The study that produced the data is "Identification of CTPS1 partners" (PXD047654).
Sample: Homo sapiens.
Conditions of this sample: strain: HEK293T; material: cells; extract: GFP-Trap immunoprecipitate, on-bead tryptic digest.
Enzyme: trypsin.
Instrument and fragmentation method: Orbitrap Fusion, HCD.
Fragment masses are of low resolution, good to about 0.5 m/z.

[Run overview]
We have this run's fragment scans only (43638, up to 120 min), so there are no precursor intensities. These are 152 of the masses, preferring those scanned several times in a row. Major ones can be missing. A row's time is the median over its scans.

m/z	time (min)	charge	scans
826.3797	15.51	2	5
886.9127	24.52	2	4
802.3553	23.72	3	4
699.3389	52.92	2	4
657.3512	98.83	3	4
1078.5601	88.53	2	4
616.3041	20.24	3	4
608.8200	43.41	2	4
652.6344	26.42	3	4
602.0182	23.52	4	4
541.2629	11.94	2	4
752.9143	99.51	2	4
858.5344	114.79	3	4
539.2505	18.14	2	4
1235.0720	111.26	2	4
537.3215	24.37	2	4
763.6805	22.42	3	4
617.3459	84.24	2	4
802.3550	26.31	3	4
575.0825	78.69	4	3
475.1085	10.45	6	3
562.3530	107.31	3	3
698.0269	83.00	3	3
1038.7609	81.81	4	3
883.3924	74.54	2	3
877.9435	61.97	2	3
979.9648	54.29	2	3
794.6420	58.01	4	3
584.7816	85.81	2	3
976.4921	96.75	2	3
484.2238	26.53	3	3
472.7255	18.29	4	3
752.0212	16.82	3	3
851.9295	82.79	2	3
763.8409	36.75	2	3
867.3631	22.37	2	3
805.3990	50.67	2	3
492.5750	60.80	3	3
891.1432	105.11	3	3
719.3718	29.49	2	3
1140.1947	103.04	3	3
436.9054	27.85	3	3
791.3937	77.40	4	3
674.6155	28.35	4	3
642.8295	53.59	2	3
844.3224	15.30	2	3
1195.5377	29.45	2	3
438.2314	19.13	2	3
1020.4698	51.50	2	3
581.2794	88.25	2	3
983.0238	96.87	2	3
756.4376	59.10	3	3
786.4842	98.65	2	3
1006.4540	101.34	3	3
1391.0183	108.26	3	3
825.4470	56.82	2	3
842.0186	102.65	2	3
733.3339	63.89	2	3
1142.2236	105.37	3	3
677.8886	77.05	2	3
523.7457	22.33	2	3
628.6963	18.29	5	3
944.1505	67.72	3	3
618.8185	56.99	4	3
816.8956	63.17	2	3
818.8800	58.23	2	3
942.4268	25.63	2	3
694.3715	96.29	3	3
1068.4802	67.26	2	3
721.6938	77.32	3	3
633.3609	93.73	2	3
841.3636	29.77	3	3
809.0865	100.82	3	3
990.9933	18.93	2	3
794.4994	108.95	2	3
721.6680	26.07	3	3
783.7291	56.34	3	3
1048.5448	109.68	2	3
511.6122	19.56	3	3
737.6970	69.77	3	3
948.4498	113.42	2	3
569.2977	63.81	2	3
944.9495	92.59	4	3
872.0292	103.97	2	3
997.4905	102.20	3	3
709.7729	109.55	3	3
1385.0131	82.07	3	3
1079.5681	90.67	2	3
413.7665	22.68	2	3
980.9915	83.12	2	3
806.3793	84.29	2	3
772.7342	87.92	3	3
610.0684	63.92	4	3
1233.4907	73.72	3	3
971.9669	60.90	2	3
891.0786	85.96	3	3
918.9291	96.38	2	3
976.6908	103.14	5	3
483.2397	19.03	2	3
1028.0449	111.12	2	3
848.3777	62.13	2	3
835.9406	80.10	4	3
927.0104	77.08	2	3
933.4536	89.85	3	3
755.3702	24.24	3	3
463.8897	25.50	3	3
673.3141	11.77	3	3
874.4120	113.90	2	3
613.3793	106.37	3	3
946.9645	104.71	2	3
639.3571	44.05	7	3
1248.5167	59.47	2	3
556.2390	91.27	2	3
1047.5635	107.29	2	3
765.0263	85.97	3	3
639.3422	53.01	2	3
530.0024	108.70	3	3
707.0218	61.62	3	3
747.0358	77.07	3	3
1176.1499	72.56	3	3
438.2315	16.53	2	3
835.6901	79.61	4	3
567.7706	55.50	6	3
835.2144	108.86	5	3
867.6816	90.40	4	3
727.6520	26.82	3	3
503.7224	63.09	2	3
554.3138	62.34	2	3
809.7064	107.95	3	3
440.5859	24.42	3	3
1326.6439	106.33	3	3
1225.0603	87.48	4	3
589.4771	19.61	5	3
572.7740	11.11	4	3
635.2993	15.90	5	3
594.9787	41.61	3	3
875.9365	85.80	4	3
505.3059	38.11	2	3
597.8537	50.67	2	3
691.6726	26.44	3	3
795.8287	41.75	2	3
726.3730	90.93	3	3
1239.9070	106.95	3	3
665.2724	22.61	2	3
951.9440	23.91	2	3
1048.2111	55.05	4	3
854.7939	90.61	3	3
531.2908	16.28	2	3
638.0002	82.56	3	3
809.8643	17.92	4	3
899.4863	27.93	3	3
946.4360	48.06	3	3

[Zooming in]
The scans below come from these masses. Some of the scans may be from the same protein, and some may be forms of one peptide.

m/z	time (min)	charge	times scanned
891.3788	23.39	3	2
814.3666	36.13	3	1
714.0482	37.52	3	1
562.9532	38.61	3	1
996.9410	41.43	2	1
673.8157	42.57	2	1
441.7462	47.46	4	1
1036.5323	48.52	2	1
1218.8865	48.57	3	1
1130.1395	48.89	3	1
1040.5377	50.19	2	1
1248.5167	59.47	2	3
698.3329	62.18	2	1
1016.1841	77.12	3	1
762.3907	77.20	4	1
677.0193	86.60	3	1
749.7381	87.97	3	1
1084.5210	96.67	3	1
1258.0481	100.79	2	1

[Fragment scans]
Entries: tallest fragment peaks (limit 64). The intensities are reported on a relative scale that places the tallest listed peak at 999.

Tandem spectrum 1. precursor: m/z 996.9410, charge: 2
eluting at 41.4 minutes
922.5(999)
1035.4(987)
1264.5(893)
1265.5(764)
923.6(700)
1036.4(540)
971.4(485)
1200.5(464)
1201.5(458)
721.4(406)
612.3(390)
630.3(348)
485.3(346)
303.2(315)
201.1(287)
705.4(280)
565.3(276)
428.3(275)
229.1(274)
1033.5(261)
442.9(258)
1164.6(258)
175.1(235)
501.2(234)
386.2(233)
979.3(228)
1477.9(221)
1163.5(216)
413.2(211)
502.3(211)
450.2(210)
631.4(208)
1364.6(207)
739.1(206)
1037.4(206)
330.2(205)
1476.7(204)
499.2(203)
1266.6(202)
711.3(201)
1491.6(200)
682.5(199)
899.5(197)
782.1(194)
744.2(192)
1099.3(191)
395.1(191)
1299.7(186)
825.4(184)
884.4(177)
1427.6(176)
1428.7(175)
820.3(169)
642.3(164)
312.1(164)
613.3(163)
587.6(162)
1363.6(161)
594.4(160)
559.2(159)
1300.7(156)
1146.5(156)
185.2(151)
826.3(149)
Interpreted peaks: 175.1 y1 +R | 303.2 y3 +GA | 450.2 y4 +M(+15.99) | 565.3 y5 +D | 721.4 y6 +R | 884.4 y7 +Y | 1035.4 y8 +C(+47.98) | 1163.5 y9 +Q | 1264.5 y10 +T | 1363.6 y11 +V | 682.5 y11++ | 1491.6 y13 +GA | 782.1 y14++ +A | 229.1 b2 +DL | 330.2 b3 +T | 502.3 b5 +TA | 559.2 b6 +G | 630.3 b7 +A | 1428.7 b13 | 1146.5 y9-NH3 | 312.1 b3-H2O | 413.2 b4-H2O | 612.3 b7-H2O | 711.3 b8-H2O | 201.1 a2 | 613.3 b7-H2O isotope | 1036.4 y8 isotope | 1265.5 y10 isotope
Rank 1: DLTTAGAVTQC(+47.98)YRDM(+15.99)GAR - good
Source protein: Large ribosomal subunit protein eL20 (RPL18A, Q02543)

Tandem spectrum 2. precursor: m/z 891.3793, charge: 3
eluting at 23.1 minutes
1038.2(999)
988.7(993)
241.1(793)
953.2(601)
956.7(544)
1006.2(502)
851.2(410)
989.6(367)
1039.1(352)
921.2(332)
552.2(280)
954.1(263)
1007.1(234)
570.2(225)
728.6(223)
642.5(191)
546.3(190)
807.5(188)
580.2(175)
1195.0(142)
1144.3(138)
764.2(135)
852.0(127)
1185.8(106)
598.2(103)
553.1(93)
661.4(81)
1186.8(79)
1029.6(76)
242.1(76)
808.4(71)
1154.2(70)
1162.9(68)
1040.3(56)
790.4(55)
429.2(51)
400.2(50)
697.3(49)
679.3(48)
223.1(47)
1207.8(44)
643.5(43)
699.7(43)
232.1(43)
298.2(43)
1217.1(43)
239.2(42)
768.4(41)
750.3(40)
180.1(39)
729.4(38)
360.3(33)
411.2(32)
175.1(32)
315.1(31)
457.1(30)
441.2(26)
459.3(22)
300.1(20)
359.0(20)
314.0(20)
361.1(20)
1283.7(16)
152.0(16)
Interpreted peaks: no assignments
Rank 1: not identified

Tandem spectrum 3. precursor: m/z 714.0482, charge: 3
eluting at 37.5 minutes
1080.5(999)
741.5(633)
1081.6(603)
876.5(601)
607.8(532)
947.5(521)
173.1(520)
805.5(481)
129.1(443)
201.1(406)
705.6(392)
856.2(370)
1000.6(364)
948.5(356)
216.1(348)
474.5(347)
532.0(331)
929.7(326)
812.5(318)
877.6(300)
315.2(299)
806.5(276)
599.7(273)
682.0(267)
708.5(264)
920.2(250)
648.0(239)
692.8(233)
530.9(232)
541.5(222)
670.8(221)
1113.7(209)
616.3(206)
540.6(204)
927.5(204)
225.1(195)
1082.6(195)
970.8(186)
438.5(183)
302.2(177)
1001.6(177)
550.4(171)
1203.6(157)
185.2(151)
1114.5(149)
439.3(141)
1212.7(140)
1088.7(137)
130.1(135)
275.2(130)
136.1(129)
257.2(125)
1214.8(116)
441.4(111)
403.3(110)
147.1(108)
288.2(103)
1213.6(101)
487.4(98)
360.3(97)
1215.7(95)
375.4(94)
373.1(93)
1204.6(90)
Interpreted peaks: 147.1 y1 +K | 275.2 y2 +K | 487.4 y4 +LV | 805.5 y7 +GNM(+15.99) | 403.3 y7++ | 876.5 y8 +A | 947.5 y9 +A | 474.5 y9++ | 530.9 y10++ +I | 920.2 y17++ | 970.8 y18++ +T | 201.1 b2 +SL | 302.2 b3 +T | 1080.5 b10 | 129.1 y1-H2O | 257.2 y2-H2O | 616.3 y5-H2O | 532.0 b10-H2O++ | 173.1 a2 | 136.1 imm Y | 806.5 y7 isotope | 877.6 y8 isotope | 948.5 y9 isotope | 1081.6 b10 isotope
Rank 1: SLTYKESGVDIAAGNM(+15.99)LVKK - good
Source protein: Trifunctional purine biosynthetic protein adenosine-3 (GART, P22102)

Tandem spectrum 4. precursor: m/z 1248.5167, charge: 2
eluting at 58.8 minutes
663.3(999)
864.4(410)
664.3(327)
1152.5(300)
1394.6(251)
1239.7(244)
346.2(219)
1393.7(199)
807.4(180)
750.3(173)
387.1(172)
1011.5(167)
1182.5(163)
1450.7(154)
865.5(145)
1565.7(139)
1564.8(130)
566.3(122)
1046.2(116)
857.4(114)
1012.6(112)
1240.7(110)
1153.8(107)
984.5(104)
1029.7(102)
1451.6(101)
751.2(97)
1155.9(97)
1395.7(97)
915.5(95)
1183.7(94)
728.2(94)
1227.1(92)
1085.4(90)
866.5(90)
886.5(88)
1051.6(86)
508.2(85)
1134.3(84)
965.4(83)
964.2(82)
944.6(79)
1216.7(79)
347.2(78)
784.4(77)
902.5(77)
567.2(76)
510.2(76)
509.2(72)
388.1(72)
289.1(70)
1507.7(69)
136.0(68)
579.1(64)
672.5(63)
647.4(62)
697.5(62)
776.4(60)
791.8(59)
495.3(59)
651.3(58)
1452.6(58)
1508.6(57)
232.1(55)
Interpreted peaks: 232.1 y2 +GR | 289.1 y3 +G | 346.2 y4 +G | 566.3 y6 +GY | 663.3 y7 +P | 750.3 y8 +S | 807.4 y9 +G | 864.4 y10 +G | 1011.5 y11 +F | 1393.7 y16 | 697.5 y16++ | 1450.7 y17 +G | 1507.7 y18 +G | 1564.8 y19 +G | 1051.6 y24-H2O++ | 579.1 b6-H2O | 1085.4 b12-H2O | 1182.5 b13-H2O or y13 | 1239.7 prec-H2O++ | 136.0 imm Y | 664.3 y7 isotope | 751.2 y8 isotope | 865.5 y10 isotope | 1012.6 y11 isotope | 1451.6 y17 isotope | 1508.6 y18 isotope | 1565.7 y19 isotope
Rank 1: GFGDGYN(+0.98)GYGGGPGGGNFGGSPGYGGGR - good
Source protein: Heterogeneous nuclear ribonucleoproteins A2/B1 (HNRNPA2B1, P22626)

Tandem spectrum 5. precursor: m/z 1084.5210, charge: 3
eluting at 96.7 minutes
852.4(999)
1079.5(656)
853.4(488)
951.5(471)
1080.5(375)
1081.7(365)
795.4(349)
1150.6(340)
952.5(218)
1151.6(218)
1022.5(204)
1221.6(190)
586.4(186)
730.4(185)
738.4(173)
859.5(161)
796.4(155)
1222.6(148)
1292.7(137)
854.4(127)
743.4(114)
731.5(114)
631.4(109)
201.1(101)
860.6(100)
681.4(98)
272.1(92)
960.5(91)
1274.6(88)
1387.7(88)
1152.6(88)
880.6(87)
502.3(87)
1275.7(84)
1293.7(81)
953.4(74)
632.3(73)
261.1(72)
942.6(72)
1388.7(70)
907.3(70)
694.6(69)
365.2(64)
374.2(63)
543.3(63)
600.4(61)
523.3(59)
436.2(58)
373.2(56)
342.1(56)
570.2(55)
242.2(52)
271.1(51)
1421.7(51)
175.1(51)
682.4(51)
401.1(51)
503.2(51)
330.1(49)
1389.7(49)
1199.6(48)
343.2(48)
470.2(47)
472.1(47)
Interpreted peaks: 175.1 y1 +R | 365.2 y2 +W(+3.99) | 436.2 y3 +A | 523.3 y4 +S | 681.4 y6 +GT | 738.4 y7 +G | 795.4 y8 +G | 852.4 y9 +G | 951.5 y10 +V | 1022.5 y11 +A | 1079.5 y12 +G | 1150.6 y13 +A | 1221.6 y14 +A | 1292.7 y15 +A | 1421.7 y16 +E | 261.1 b2 +FL | 374.2 b3 +L | 502.3 b4 +Q | 631.4 b5 +E | 730.4 b6 +V | 859.5 b7 +E | 960.5 b8 +T | 1274.6 b11 +QEG | 1387.7 b12 +L | 880.6 b16++ | 942.6 b8-H2O | 1199.6 b10-H2O | 682.4 y6 isotope | 731.5 b6 isotope | 796.4 y8 isotope | 853.4 y9 isotope | 860.6 b7 isotope | 952.5 y10 isotope | 1080.5 y12 isotope | 1151.6 y13 isotope | 1222.6 y14 isotope | 1275.7 b11 isotope | 1293.7 y15 isotope | 1388.7 b12 isotope
Rank 1: FLLQEVETQEGLGDAEAEAAAGAVGGGGTSAW(+3.99)R - good
Source protein: Zinc finger CCCH-type antiviral protein 1-like (ZC3HAV1L, Q96H79)

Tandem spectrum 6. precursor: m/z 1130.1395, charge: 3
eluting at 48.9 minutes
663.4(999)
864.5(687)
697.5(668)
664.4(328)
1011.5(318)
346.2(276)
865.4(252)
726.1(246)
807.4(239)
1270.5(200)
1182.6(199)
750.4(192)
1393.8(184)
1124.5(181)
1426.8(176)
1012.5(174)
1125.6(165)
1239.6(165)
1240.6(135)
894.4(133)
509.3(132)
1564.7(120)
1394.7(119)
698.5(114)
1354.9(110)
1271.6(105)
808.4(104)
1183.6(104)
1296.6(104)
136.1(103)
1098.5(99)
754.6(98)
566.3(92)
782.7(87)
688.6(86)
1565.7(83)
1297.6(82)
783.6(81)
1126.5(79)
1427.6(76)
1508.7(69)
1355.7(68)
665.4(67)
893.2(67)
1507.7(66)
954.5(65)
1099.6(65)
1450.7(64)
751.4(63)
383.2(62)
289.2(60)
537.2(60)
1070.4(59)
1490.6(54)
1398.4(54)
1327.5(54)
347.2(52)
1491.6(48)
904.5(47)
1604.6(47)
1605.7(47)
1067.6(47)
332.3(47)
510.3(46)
Against scan 4, the neutral mass is about 892.38 Da heavier. Shared peaks include that scan's y9, y10, y11, y16, y16++, y17, y18 and y19.
Interpreted peaks: 289.2 y3 +GGR | 346.2 y4 +G | 509.3 y5 +Y | 566.3 y6 +G | 663.4 y7 +P | 332.3 y7++ | 750.4 y8 +S | 807.4 y9 +G | 864.5 y10 +G | 1011.5 y11 +F | 1125.6 y12 +N | 1182.6 y13 +G | 1239.6 y14 +G | 1296.6 y15 +G | 1393.8 y16 +P | 697.5 y16++ | 1450.7 y17 +G | 726.1 y17++ | 1507.7 y18 +G | 754.6 y18++ | 1564.7 y19 +G | 782.7 y19++ | 893.2 y21++ +GY | 1398.4 y31++ | 1426.8 y32++ +G | 537.2 b6 | 894.4 b10 | 1098.5 b12 +GF | 1270.5 b14 +GD | 1327.5 b15 +G | 1490.6 b16 +Y | 1604.6 b17 +N | 1070.4 a12 | 1354.9 y30++ or b31-H2O++ | 136.1 imm Y | 510.3 y5 isotope | 664.4 y7 isotope | 751.4 y8 isotope | 808.4 y9 isotope | 865.4 y10 isotope | 1012.5 y11 isotope | 1099.6 b12 isotope | 1126.5 y12 isotope | 1183.6 y13 isotope | 1240.6 y14 isotope | 1271.6 b14 isotope | 1297.6 y15 isotope | 1394.7 y16 isotope | 1491.6 b16 isotope | 1565.7 y19 isotope | 1605.7 b17 isotope
Rank 1: GGSDGYGSGRGFGDGYNGYGGGPGGGNFGGSPGYGGGR - firm
Source protein: Heterogeneous nuclear ribonucleoproteins A2/B1 (HNRNPA2B1, P22626)

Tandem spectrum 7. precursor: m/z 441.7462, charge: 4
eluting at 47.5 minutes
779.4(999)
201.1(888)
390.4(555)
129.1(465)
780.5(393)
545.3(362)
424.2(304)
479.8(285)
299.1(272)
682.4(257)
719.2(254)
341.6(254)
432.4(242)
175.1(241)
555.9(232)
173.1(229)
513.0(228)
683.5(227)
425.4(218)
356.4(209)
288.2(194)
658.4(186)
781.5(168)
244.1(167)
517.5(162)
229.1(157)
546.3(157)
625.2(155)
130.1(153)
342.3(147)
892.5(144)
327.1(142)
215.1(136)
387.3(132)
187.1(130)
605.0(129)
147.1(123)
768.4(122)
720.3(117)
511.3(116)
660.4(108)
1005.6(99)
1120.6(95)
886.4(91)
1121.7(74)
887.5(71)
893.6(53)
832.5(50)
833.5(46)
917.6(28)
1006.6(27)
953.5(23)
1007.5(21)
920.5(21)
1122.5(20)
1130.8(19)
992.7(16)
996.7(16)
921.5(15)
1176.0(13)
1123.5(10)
Interpreted peaks: 175.1 y1 +R | 288.2 y2 +L | 545.3 y4 +QE | 682.4 y5 +H | 779.4 y6 +P | 390.4 y6++ | 892.5 y7 +L | 1005.6 y8 +L | 1120.6 y9 +D | 625.2 y10++ +K | 719.2 y12++ +ST | 479.8 y12+++ | 517.5 y13+++ +I | 555.9 y14+++ +D | 215.1 b2 +VD | 187.1 a2 | 546.3 y4 isotope | 780.5 y6 isotope | 893.6 y7 isotope | 1006.6 y8 isotope | 1121.7 y9 isotope
Rank 1: VDISTKDLLPHQELR - firm
Source protein: Activating signal cointegrator 1 (TRIP4, Q15650)

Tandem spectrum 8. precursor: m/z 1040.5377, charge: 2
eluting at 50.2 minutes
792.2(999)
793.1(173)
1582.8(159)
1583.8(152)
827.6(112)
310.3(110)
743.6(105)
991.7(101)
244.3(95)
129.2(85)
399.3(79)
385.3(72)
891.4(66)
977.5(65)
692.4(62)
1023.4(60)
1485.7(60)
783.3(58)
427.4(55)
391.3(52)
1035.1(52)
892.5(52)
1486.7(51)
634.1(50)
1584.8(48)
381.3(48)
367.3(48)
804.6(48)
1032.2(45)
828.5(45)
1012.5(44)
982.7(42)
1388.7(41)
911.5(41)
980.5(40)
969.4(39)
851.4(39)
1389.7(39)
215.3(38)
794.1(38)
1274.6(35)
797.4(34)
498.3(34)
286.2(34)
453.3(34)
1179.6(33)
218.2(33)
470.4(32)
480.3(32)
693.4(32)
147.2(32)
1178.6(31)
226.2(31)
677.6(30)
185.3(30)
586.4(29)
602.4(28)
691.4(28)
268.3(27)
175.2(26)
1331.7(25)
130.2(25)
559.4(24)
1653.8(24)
Interpreted peaks: 147.2 y1 +K | 218.2 y2 +A | 804.6 y9 | 891.4 y10 +S | 1274.6 y14 | 1331.7 y15 +G | 1388.7 y16 +G | 1485.7 y17 +P | 743.6 y17++ | 1582.8 y18 +P | 792.2 y18++ | 1653.8 y19 +A | 827.6 y19++ | 215.3 b2 +LT | 427.4 b4 +LV | 498.3 b5 +A | 692.4 b7 +PP | 129.2 y1-H2O | 586.4 y6-NH3 | 310.3 b3-H2O | 480.3 b5-H2O | 399.3 a4 | 470.4 a5 | 693.4 b7 isotope | 1389.7 y16 isotope | 1486.7 y17 isotope | 1583.8 y18 isotope
Rank 1: LTLVAPPGGPNGDSSGGTQGVAK - firm
Source protein: Ubinuclein-1 (UBN1, Q9NPG3)

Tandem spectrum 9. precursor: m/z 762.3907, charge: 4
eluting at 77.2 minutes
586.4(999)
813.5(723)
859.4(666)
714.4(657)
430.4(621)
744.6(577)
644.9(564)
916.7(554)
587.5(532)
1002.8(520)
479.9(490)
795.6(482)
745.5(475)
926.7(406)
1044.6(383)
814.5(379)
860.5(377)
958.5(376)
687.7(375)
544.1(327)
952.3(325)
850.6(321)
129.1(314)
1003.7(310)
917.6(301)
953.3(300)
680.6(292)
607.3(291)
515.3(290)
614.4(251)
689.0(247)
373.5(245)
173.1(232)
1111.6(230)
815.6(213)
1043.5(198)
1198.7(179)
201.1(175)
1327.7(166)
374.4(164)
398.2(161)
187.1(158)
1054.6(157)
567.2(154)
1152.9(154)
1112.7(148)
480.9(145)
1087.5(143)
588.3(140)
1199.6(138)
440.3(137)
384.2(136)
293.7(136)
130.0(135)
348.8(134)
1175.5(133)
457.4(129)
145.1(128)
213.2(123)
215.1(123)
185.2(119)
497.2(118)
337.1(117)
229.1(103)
Interpreted peaks: 744.6 y13++ | 859.4 y15++ +QT | 916.7 y16++ +D | 952.3 y17++ +A | 1152.9 y21++ | 173.1 b2 +TA | 515.3 b5 +KDV | 614.4 b6 +V | 129.1 y1-H2O | 398.2 b4-H2O | 497.2 b5-H2O | 1198.7 b12-NH3 | 145.1 a2 | 1002.8 y18++ or b19++ | 1043.5 y9 or b10 | 1199.6 b12-NH3 isotope
Rank 1: TAKDVVENGETADQTLSLMEQLRGEALK - firm
Source protein: Glutamine--tRNA ligase (QARS1, P47897)

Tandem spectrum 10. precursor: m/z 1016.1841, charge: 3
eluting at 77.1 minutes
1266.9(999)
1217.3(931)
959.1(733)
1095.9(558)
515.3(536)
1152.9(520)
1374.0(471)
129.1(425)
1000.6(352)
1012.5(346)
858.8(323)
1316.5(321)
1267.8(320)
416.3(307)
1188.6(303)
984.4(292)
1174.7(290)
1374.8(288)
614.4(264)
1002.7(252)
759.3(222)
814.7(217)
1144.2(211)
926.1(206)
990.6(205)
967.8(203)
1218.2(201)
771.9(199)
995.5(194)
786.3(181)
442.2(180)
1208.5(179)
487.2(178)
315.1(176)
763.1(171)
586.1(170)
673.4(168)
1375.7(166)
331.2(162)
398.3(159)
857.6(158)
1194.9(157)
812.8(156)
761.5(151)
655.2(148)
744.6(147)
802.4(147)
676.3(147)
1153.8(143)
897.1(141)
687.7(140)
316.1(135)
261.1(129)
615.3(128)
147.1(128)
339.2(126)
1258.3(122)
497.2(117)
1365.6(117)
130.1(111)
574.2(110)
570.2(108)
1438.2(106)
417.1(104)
The same neutral mass as scan 9, at another charge and at about the same time. The peaks in common include scan 9's b5, b6, y13++ and y21++.
Interpreted peaks: 147.1 y1 +K | 331.2 y3 +AL | 673.4 y6 +RGE | 1174.7 y10 | 1374.8 y12 +SL | 744.6 y13++ +L | 858.8 y15++ +QT | 1095.9 y20++ | 1152.9 y21++ +N | 1217.3 y22++ +E | 1266.9 y23++ +V | 1316.5 y24++ +V | 1374.0 y25++ +D | 1438.2 y26++ +K | 959.1 y26+++ | 416.3 b4 | 515.3 b5 +V | 614.4 b6 +V | 967.8 b27+++ | 129.1 y1-H2O | 442.2 y4-H2O | 398.3 b4-H2O | 497.2 b5-H2O | 1002.7 y18++ or b19++ | 417.1 b4 isotope | 615.3 b6 isotope | 1375.7 y12 isotope
Rank 1: TAKDVVENGETADQTLSLMEQLRGEALK - firm
Source protein: Glutamine--tRNA ligase (QARS1, P47897)

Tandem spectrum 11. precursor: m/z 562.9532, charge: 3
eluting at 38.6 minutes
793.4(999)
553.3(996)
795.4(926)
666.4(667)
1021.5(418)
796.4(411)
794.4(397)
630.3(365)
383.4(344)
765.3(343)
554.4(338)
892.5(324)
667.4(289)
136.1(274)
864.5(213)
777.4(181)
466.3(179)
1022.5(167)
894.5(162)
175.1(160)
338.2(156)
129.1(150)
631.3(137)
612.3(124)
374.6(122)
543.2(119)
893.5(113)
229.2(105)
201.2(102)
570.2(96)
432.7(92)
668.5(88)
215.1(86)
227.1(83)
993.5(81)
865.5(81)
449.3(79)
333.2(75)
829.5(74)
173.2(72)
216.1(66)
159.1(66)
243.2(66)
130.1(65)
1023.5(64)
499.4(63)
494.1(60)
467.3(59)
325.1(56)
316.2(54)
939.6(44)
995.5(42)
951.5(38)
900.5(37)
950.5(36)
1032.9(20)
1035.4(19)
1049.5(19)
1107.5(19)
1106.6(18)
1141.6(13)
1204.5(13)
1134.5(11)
Interpreted peaks: 175.1 y1 +R | 338.2 y2 +Y | 466.3 y3 +Q | 553.3 y4 +S | 666.4 y5 +L | 795.4 y6 +E | 894.5 y7 +V | 215.1 b4++ | 543.2 b5 +D | 793.4 b7 +SY | 892.5 b8 +V | 1021.5 b9 +E | 777.4 y6-H2O | 612.3 b6-H2O | 864.5 a8 | 993.5 a9 | 630.3 b6 or y10++ | 136.1 imm Y | 467.3 y3 isotope | 554.4 y4 isotope | 667.4 y5 isotope | 794.4 b7 isotope | 796.4 y6 isotope | 893.5 b8 isotope | 1022.5 b9 isotope
Rank 1: ALRSDSYVELSQYR - firm
Source protein: Nuclear cap-binding protein subunit 2 (NCBP2, P52298)

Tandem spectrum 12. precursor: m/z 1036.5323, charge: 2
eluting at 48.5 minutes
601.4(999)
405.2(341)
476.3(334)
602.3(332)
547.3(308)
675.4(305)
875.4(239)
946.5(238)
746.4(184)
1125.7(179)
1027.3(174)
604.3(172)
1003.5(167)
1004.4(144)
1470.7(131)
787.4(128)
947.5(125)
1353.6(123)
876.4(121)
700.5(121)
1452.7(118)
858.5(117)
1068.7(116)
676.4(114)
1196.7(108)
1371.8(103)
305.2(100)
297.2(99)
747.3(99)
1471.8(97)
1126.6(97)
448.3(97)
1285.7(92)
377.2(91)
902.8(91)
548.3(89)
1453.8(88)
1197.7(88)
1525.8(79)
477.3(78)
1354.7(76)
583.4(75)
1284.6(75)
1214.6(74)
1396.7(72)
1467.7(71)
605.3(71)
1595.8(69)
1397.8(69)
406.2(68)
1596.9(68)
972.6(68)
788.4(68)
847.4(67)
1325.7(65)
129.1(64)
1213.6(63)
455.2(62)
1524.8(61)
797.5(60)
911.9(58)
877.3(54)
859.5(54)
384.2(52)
Interpreted peaks: 787.4 y9 | 858.5 y10 +A | 1213.6 y15 | 1284.6 y16 +A | 1525.8 y19 +AVA | 405.2 b3 +M(+15.99)QE | 476.3 b4 +A | 547.3 b5 +A | 788.4 b8 +AVA | 859.5 b9 +A | 1214.6 b14 | 1285.7 b15 +A | 1196.7 y15-NH3 | 601.4 b6-NH3 | 700.5 b7-NH3 | 377.2 a3 | 448.3 a4 | 1125.7 y14-NH3 or b13-H2O | 406.2 b3 isotope | 477.3 b4 isotope | 548.3 b5 isotope | 602.3 b6-NH3 isotope | 1197.7 y15-NH3 isotope
Rank 1: M(+15.99)QEAAAVAAAAAAAAAAAVGSVGR - good
Source protein: Forkhead box protein B2 (FOXB2, Q5VYV0)

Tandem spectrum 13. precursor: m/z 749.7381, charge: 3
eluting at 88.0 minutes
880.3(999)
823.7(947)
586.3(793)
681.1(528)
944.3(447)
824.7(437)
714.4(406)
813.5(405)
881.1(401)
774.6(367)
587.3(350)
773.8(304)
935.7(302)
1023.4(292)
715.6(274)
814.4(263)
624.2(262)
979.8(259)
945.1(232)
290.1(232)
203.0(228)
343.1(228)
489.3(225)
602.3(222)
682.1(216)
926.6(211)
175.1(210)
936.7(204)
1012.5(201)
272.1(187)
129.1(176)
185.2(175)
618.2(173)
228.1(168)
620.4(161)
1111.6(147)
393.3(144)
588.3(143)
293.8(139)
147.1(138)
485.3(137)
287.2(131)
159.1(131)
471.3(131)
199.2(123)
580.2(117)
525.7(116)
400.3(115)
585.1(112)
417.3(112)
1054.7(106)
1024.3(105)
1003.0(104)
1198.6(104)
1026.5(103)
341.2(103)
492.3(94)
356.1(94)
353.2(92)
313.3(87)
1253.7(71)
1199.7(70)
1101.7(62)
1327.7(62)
Interpreted peaks: 147.1 y1 +K | 393.3 y3 +FV | 492.3 y4 +V | 620.4 y5 +Q | 681.1 y11++ | 773.8 y13++ +AD | 823.7 y14++ +V | 880.3 y15++ +I | 944.3 y16++ +Q | 979.8 y17++ +A | 1023.4 y18++ +S | 203.0 b2 +SD | 290.1 b3 +S | 489.3 b5 +AQ | 602.3 b6 +I | 586.3 b16+++ | 129.1 y1-H2O | 228.1 y2-H2O | 272.1 b3-H2O | 343.1 b4-H2O | 175.1 a2
Rank 1: SDSAQIVADIRKDIDQVFVK - firm
Source protein: DNA-binding protein SMUBP-2 (IGHMBP2, P38935)

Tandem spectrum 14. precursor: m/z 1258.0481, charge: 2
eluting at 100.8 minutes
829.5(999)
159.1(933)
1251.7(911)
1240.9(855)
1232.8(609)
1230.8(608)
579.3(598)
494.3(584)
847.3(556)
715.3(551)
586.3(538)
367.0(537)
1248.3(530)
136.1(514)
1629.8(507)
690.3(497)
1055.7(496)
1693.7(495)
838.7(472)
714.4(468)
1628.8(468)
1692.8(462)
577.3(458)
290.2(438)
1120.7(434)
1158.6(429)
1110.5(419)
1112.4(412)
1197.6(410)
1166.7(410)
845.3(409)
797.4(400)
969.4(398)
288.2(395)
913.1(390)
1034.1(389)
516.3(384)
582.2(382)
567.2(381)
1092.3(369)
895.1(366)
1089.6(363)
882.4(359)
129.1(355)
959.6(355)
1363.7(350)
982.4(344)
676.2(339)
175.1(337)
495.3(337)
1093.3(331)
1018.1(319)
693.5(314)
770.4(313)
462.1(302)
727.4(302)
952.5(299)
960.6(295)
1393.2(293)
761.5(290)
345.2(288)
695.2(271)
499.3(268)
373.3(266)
Interpreted peaks: 175.1 y1 +R | 288.2 y2 +L | 579.3 y5 +GSF | 693.5 y6 +N | 969.4 y8 +FE | 1230.8 y10 +NM(+15.99) | 1692.8 y14 | 494.3 b4 | 952.5 y8-NH3 | 290.2 b3-H2O | 577.3 b5-H2O | 690.3 b6-H2O | 136.1 imm Y | 159.1 imm W
Rank 1: GSYWTLDPDSYNM(+15.99)FENGSFLR - firm
Source protein: Forkhead box protein C1 (FOXC1, Q12948) (or a close relative)

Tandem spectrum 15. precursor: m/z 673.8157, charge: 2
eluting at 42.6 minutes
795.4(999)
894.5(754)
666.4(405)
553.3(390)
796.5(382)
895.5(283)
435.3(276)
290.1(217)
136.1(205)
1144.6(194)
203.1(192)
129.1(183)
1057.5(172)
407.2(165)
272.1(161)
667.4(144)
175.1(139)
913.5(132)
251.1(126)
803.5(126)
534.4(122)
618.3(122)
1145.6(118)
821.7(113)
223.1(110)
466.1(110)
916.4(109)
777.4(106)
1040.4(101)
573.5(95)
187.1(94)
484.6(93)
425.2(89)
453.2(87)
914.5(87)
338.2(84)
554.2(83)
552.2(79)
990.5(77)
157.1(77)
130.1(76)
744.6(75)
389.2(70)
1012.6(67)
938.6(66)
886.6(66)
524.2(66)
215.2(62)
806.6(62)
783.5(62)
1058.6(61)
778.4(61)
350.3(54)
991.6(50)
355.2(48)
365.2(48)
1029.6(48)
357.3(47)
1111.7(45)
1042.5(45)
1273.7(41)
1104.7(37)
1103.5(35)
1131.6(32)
Compared with scan 11, this peptide measures about 340.22 Da lighter. Shared peaks include scan 11's y2, y3, y4, y5, y6 and y7. Moved by the same mass: that scan's b5 to 203.1 (b2 here), b7 to 453.2 (b4 here), b8 to 552.2 (b5 here).
Interpreted peaks: 338.2 y2 +YR | 466.1 y3 +Q | 553.3 y4 +S | 666.4 y5 +L | 795.4 y6 +E | 894.5 y7 +V | 1057.5 y8 +Y | 1144.6 y9 +S | 203.1 b2 +SD | 290.1 b3 +S | 453.2 b4 +Y | 552.2 b5 +V | 157.1 y1-H2O | 777.4 y6-H2O | 389.2 y6-H2O++ | 272.1 b3-H2O | 435.3 b4-H2O | 425.2 a4 | 524.2 a5 | 175.1 a2 or y1 | 136.1 imm Y | 554.2 y4 isotope | 667.4 y5 isotope | 796.5 y6 isotope | 895.5 y7 isotope | 1058.6 y8 isotope | 1145.6 y9 isotope
Rank 1: SDSYVELSQYR - firm
Source protein: Nuclear cap-binding protein subunit 2 (NCBP2, P52298)

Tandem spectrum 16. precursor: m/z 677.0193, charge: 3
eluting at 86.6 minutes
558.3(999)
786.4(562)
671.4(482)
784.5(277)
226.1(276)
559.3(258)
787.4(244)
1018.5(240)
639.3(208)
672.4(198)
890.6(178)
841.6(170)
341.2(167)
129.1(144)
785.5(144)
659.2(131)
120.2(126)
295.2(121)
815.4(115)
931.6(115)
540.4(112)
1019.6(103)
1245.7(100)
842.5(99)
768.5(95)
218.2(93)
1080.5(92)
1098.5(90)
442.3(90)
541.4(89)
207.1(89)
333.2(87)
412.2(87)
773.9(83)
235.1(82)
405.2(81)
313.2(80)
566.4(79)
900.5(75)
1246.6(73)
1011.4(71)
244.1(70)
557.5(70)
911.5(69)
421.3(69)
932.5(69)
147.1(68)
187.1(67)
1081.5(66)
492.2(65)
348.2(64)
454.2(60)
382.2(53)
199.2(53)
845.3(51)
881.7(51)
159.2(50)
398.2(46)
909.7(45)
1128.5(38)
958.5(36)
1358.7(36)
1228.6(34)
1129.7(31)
Interpreted peaks: 147.1 y1 +K | 218.2 y2 +A | 333.2 y3 +D | 558.3 y5 +PQ | 671.4 y6 +L | 784.5 y7 +I | 931.6 y8 +F | 1018.5 y9 +S | 405.2 b3 +KEF | 492.2 b4 +S | 639.3 b5 +F | 786.4 b6 +F | 442.3 b7++ +P | 1011.4 b8 +Q | 1098.5 b9 +S | 1245.7 b10 +F | 1358.7 b11 +I | 129.1 y1-H2O | 768.5 b6-H2O | 1080.5 b9-H2O | 1228.6 b10-NH3 | 120.2 imm F | 559.3 y5 isotope | 672.4 y6 isotope | 785.5 y7 isotope | 787.4 b6 isotope | 932.5 y8 isotope | 1019.6 y9 isotope | 1246.6 b10 isotope
Rank 1: KEFSFFPQSFILPQDAK - firm
Source protein: Tubulin monoglutamylase TTLL4 (TTLL4, Q14679)

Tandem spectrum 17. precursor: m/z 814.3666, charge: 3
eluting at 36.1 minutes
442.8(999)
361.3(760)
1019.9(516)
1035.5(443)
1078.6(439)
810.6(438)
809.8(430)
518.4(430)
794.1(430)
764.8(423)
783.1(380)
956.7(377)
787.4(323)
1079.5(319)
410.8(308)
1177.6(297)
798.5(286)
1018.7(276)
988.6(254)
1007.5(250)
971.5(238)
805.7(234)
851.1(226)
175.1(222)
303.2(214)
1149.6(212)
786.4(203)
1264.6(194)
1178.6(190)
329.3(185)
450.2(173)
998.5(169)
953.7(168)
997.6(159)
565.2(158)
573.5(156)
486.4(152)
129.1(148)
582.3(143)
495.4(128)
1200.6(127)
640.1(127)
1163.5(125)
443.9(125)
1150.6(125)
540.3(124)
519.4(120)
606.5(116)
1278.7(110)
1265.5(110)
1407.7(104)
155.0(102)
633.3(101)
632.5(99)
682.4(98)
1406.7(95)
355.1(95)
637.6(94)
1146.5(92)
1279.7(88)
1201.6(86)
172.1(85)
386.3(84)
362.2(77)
Relative to scan 1, the neutral mass is about 448.21 Da heavier. Recurring here: scan 1's y1, y3, y4, y5, y8, y9, y10 and y11++. Moved by the same mass: scan 1's b6 to 1007.5 (b9 here), b7 to 1078.6 (b10 here).
Interpreted peaks: 175.1 y1 +R | 303.2 y3 +GA | 450.2 y4 +M(+15.99) | 565.2 y5 +D | 361.3 y6++ +R | 442.8 y7++ +Y | 1035.5 y8 +C(+47.98) | 518.4 y8++ | 1163.5 y9 +Q | 582.3 y9++ | 1264.6 y10 +T | 682.4 y11++ +V | 1007.5 b9 | 1078.6 b10 +A | 1177.6 b11 +V | 1278.7 b12 +T | 640.1 b12++ | 1406.7 b13 +Q | 1146.5 y9-NH3 | 1079.5 b10 isotope | 1178.6 b11 isotope | 1265.5 y10 isotope | 1279.7 b12 isotope | 1407.7 b13 isotope
Rank 1: EYRDLTTAGAVTQC(+47.98)YRDM(+15.99)GAR - good
Source protein: Large ribosomal subunit protein eL20 (RPL18A, Q02543)

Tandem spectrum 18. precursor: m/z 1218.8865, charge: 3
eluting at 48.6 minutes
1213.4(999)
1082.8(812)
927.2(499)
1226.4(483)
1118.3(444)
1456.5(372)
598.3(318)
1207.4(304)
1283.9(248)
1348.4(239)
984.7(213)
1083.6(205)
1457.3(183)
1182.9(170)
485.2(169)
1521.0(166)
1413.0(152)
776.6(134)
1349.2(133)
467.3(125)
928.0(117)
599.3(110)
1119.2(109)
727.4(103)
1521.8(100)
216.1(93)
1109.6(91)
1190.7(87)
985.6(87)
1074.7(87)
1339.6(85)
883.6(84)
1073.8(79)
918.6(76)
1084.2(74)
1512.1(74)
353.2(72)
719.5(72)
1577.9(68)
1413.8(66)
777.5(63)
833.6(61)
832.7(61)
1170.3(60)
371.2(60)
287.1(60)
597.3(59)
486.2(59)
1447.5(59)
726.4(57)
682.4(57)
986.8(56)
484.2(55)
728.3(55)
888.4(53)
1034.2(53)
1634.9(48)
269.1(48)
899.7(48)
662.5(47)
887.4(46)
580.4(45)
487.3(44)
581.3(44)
Interpreted peaks: 682.4 y6 | 662.5 y11++ | 719.5 y12++ +N | 776.6 y13++ +N | 883.6 y15++ +TL | 927.2 y16++ +S | 984.7 y17++ +D | 1034.2 y18++ +V | 1082.8 y19++ +P | 1118.3 y20++ +A | 1182.9 y21++ +E | 1226.4 y22++ +S | 1283.9 y23++ +D | 1348.4 y24++ +E | 1413.0 y25++ +E | 1456.5 y26++ +S | 1521.0 y27++ +E | 216.1 b2 +QS | 287.1 b3 +A | 1109.6 b21++ | 269.1 b3-H2O | 371.2 b4-NH3 | 484.2 b5-H2O | 485.2 b5-NH3 | 597.3 b6-H2O | 598.3 b6-NH3 | 726.4 b7-H2O | 727.4 b7-NH3 | 1339.6 y24-NH3++ or y24-H2O++ | 486.2 b5-NH3 isotope | 599.3 b6-NH3 isotope | 728.3 b7-NH3 isotope
Rank 1: QSATNLESEEDSEAPVDSTLNNNRNQEFVSSSR - firm
Source protein: Glutamine and serine-rich protein 1 (QSER1, Q2KHR3)

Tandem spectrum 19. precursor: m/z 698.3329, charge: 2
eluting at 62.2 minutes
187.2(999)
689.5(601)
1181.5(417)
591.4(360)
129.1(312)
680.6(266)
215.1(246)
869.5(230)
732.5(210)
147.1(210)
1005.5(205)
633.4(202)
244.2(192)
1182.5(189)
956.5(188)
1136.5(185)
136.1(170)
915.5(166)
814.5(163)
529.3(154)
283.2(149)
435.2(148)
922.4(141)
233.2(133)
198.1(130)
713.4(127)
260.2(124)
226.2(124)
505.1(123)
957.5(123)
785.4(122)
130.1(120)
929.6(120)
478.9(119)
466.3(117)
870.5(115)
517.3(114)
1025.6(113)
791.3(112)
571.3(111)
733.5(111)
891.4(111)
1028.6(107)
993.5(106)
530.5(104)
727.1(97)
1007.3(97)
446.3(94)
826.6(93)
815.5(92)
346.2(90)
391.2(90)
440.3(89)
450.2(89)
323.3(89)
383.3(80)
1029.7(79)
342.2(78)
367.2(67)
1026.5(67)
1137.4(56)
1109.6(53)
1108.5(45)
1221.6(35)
Interpreted peaks: 147.1 y1 +K | 260.2 y2 +L | 505.1 y5 +GST | 1005.5 y9 | 244.2 b2 +DK | 391.2 b3 +M(+15.99) | 891.4 b7 | 1136.5 b10 +GST | 129.1 y1-H2O | 226.2 b2-H2O | 1108.5 a10 | 1221.6 a11 | 689.5 prec-H2O++ | 1137.4 b10 isotope
Rank 1: DKM(+15.99)HFESGSTLK - tentative
Source protein: Ubiquitin carboxyl-terminal hydrolase isozyme L3 (UCHL3, P15374), if the peptide is right

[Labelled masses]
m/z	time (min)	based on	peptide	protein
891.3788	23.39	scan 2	not assigned	-
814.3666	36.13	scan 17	EYRDLTTAGAVTQC(+47.98)YRDM(+15.99)GAR	RPL18A
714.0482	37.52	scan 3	SLTYKESGVDIAAGNM(+15.99)LVKK	GART
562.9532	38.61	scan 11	ALRSDSYVELSQYR	NCBP2
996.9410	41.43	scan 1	DLTTAGAVTQC(+47.98)YRDM(+15.99)GAR	RPL18A
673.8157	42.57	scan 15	SDSYVELSQYR	NCBP2
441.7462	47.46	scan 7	VDISTKDLLPHQELR	TRIP4
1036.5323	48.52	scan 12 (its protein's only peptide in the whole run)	M(+15.99)QEAAAVAAAAAAAAAAAVGSVGR	FOXB2 (rests on one peptide)
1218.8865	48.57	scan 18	QSATNLESEEDSEAPVDSTLNNNRNQEFVSSSR	QSER1
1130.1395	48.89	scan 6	GGSDGYGSGRGFGDGYNGYGGGPGGGNFGGSPGYGGGR	HNRNPA2B1
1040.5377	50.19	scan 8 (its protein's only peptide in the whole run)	LTLVAPPGGPNGDSSGGTQGVAK	UBN1 (rests on one peptide)
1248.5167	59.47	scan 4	GFGDGYN(+0.98)GYGGGPGGGNFGGSPGYGGGR	HNRNPA2B1
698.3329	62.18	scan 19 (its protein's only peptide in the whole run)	DKM(+15.99)HFESGSTLK (uncertain)	UCHL3, if the peptide is right (rests on one peptide)
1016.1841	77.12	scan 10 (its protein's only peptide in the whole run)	TAKDVVENGETADQTLSLMEQLRGEALK	QARS1 (rests on one peptide)
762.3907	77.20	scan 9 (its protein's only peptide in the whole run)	TAKDVVENGETADQTLSLMEQLRGEALK	QARS1 (rests on one peptide)
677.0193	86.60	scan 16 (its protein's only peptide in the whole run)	KEFSFFPQSFILPQDAK	TTLL4 (rests on one peptide)
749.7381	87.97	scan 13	SDSAQIVADIRKDIDQVFVK	IGHMBP2
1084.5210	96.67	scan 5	FLLQEVETQEGLGDAEAEAAAGAVGGGGTSAW(+3.99)R	ZC3HAV1L
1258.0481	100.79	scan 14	GSYWTLDPDSYNM(+15.99)FENGSFLR	FOXC1 (or a close relative)

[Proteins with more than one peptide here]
- Scans 1 and 17: 2 peptides of Large ribosomal subunit protein eL20 (RPL18A, Q02543). These scans cover residues 96-116 of its 176 residues.
- Scans 4 and 6: 2 peptides of Heterogeneous nuclear ribonucleoproteins A2/B1 (HNRNPA2B1, P22626). These scans cover residues 229-266 of its 353 residues.
- Scans 11 and 15: 2 peptides of Nuclear cap-binding protein subunit 2 (NCBP2, P52298). These scans cover residues 8-21 of its 156 residues.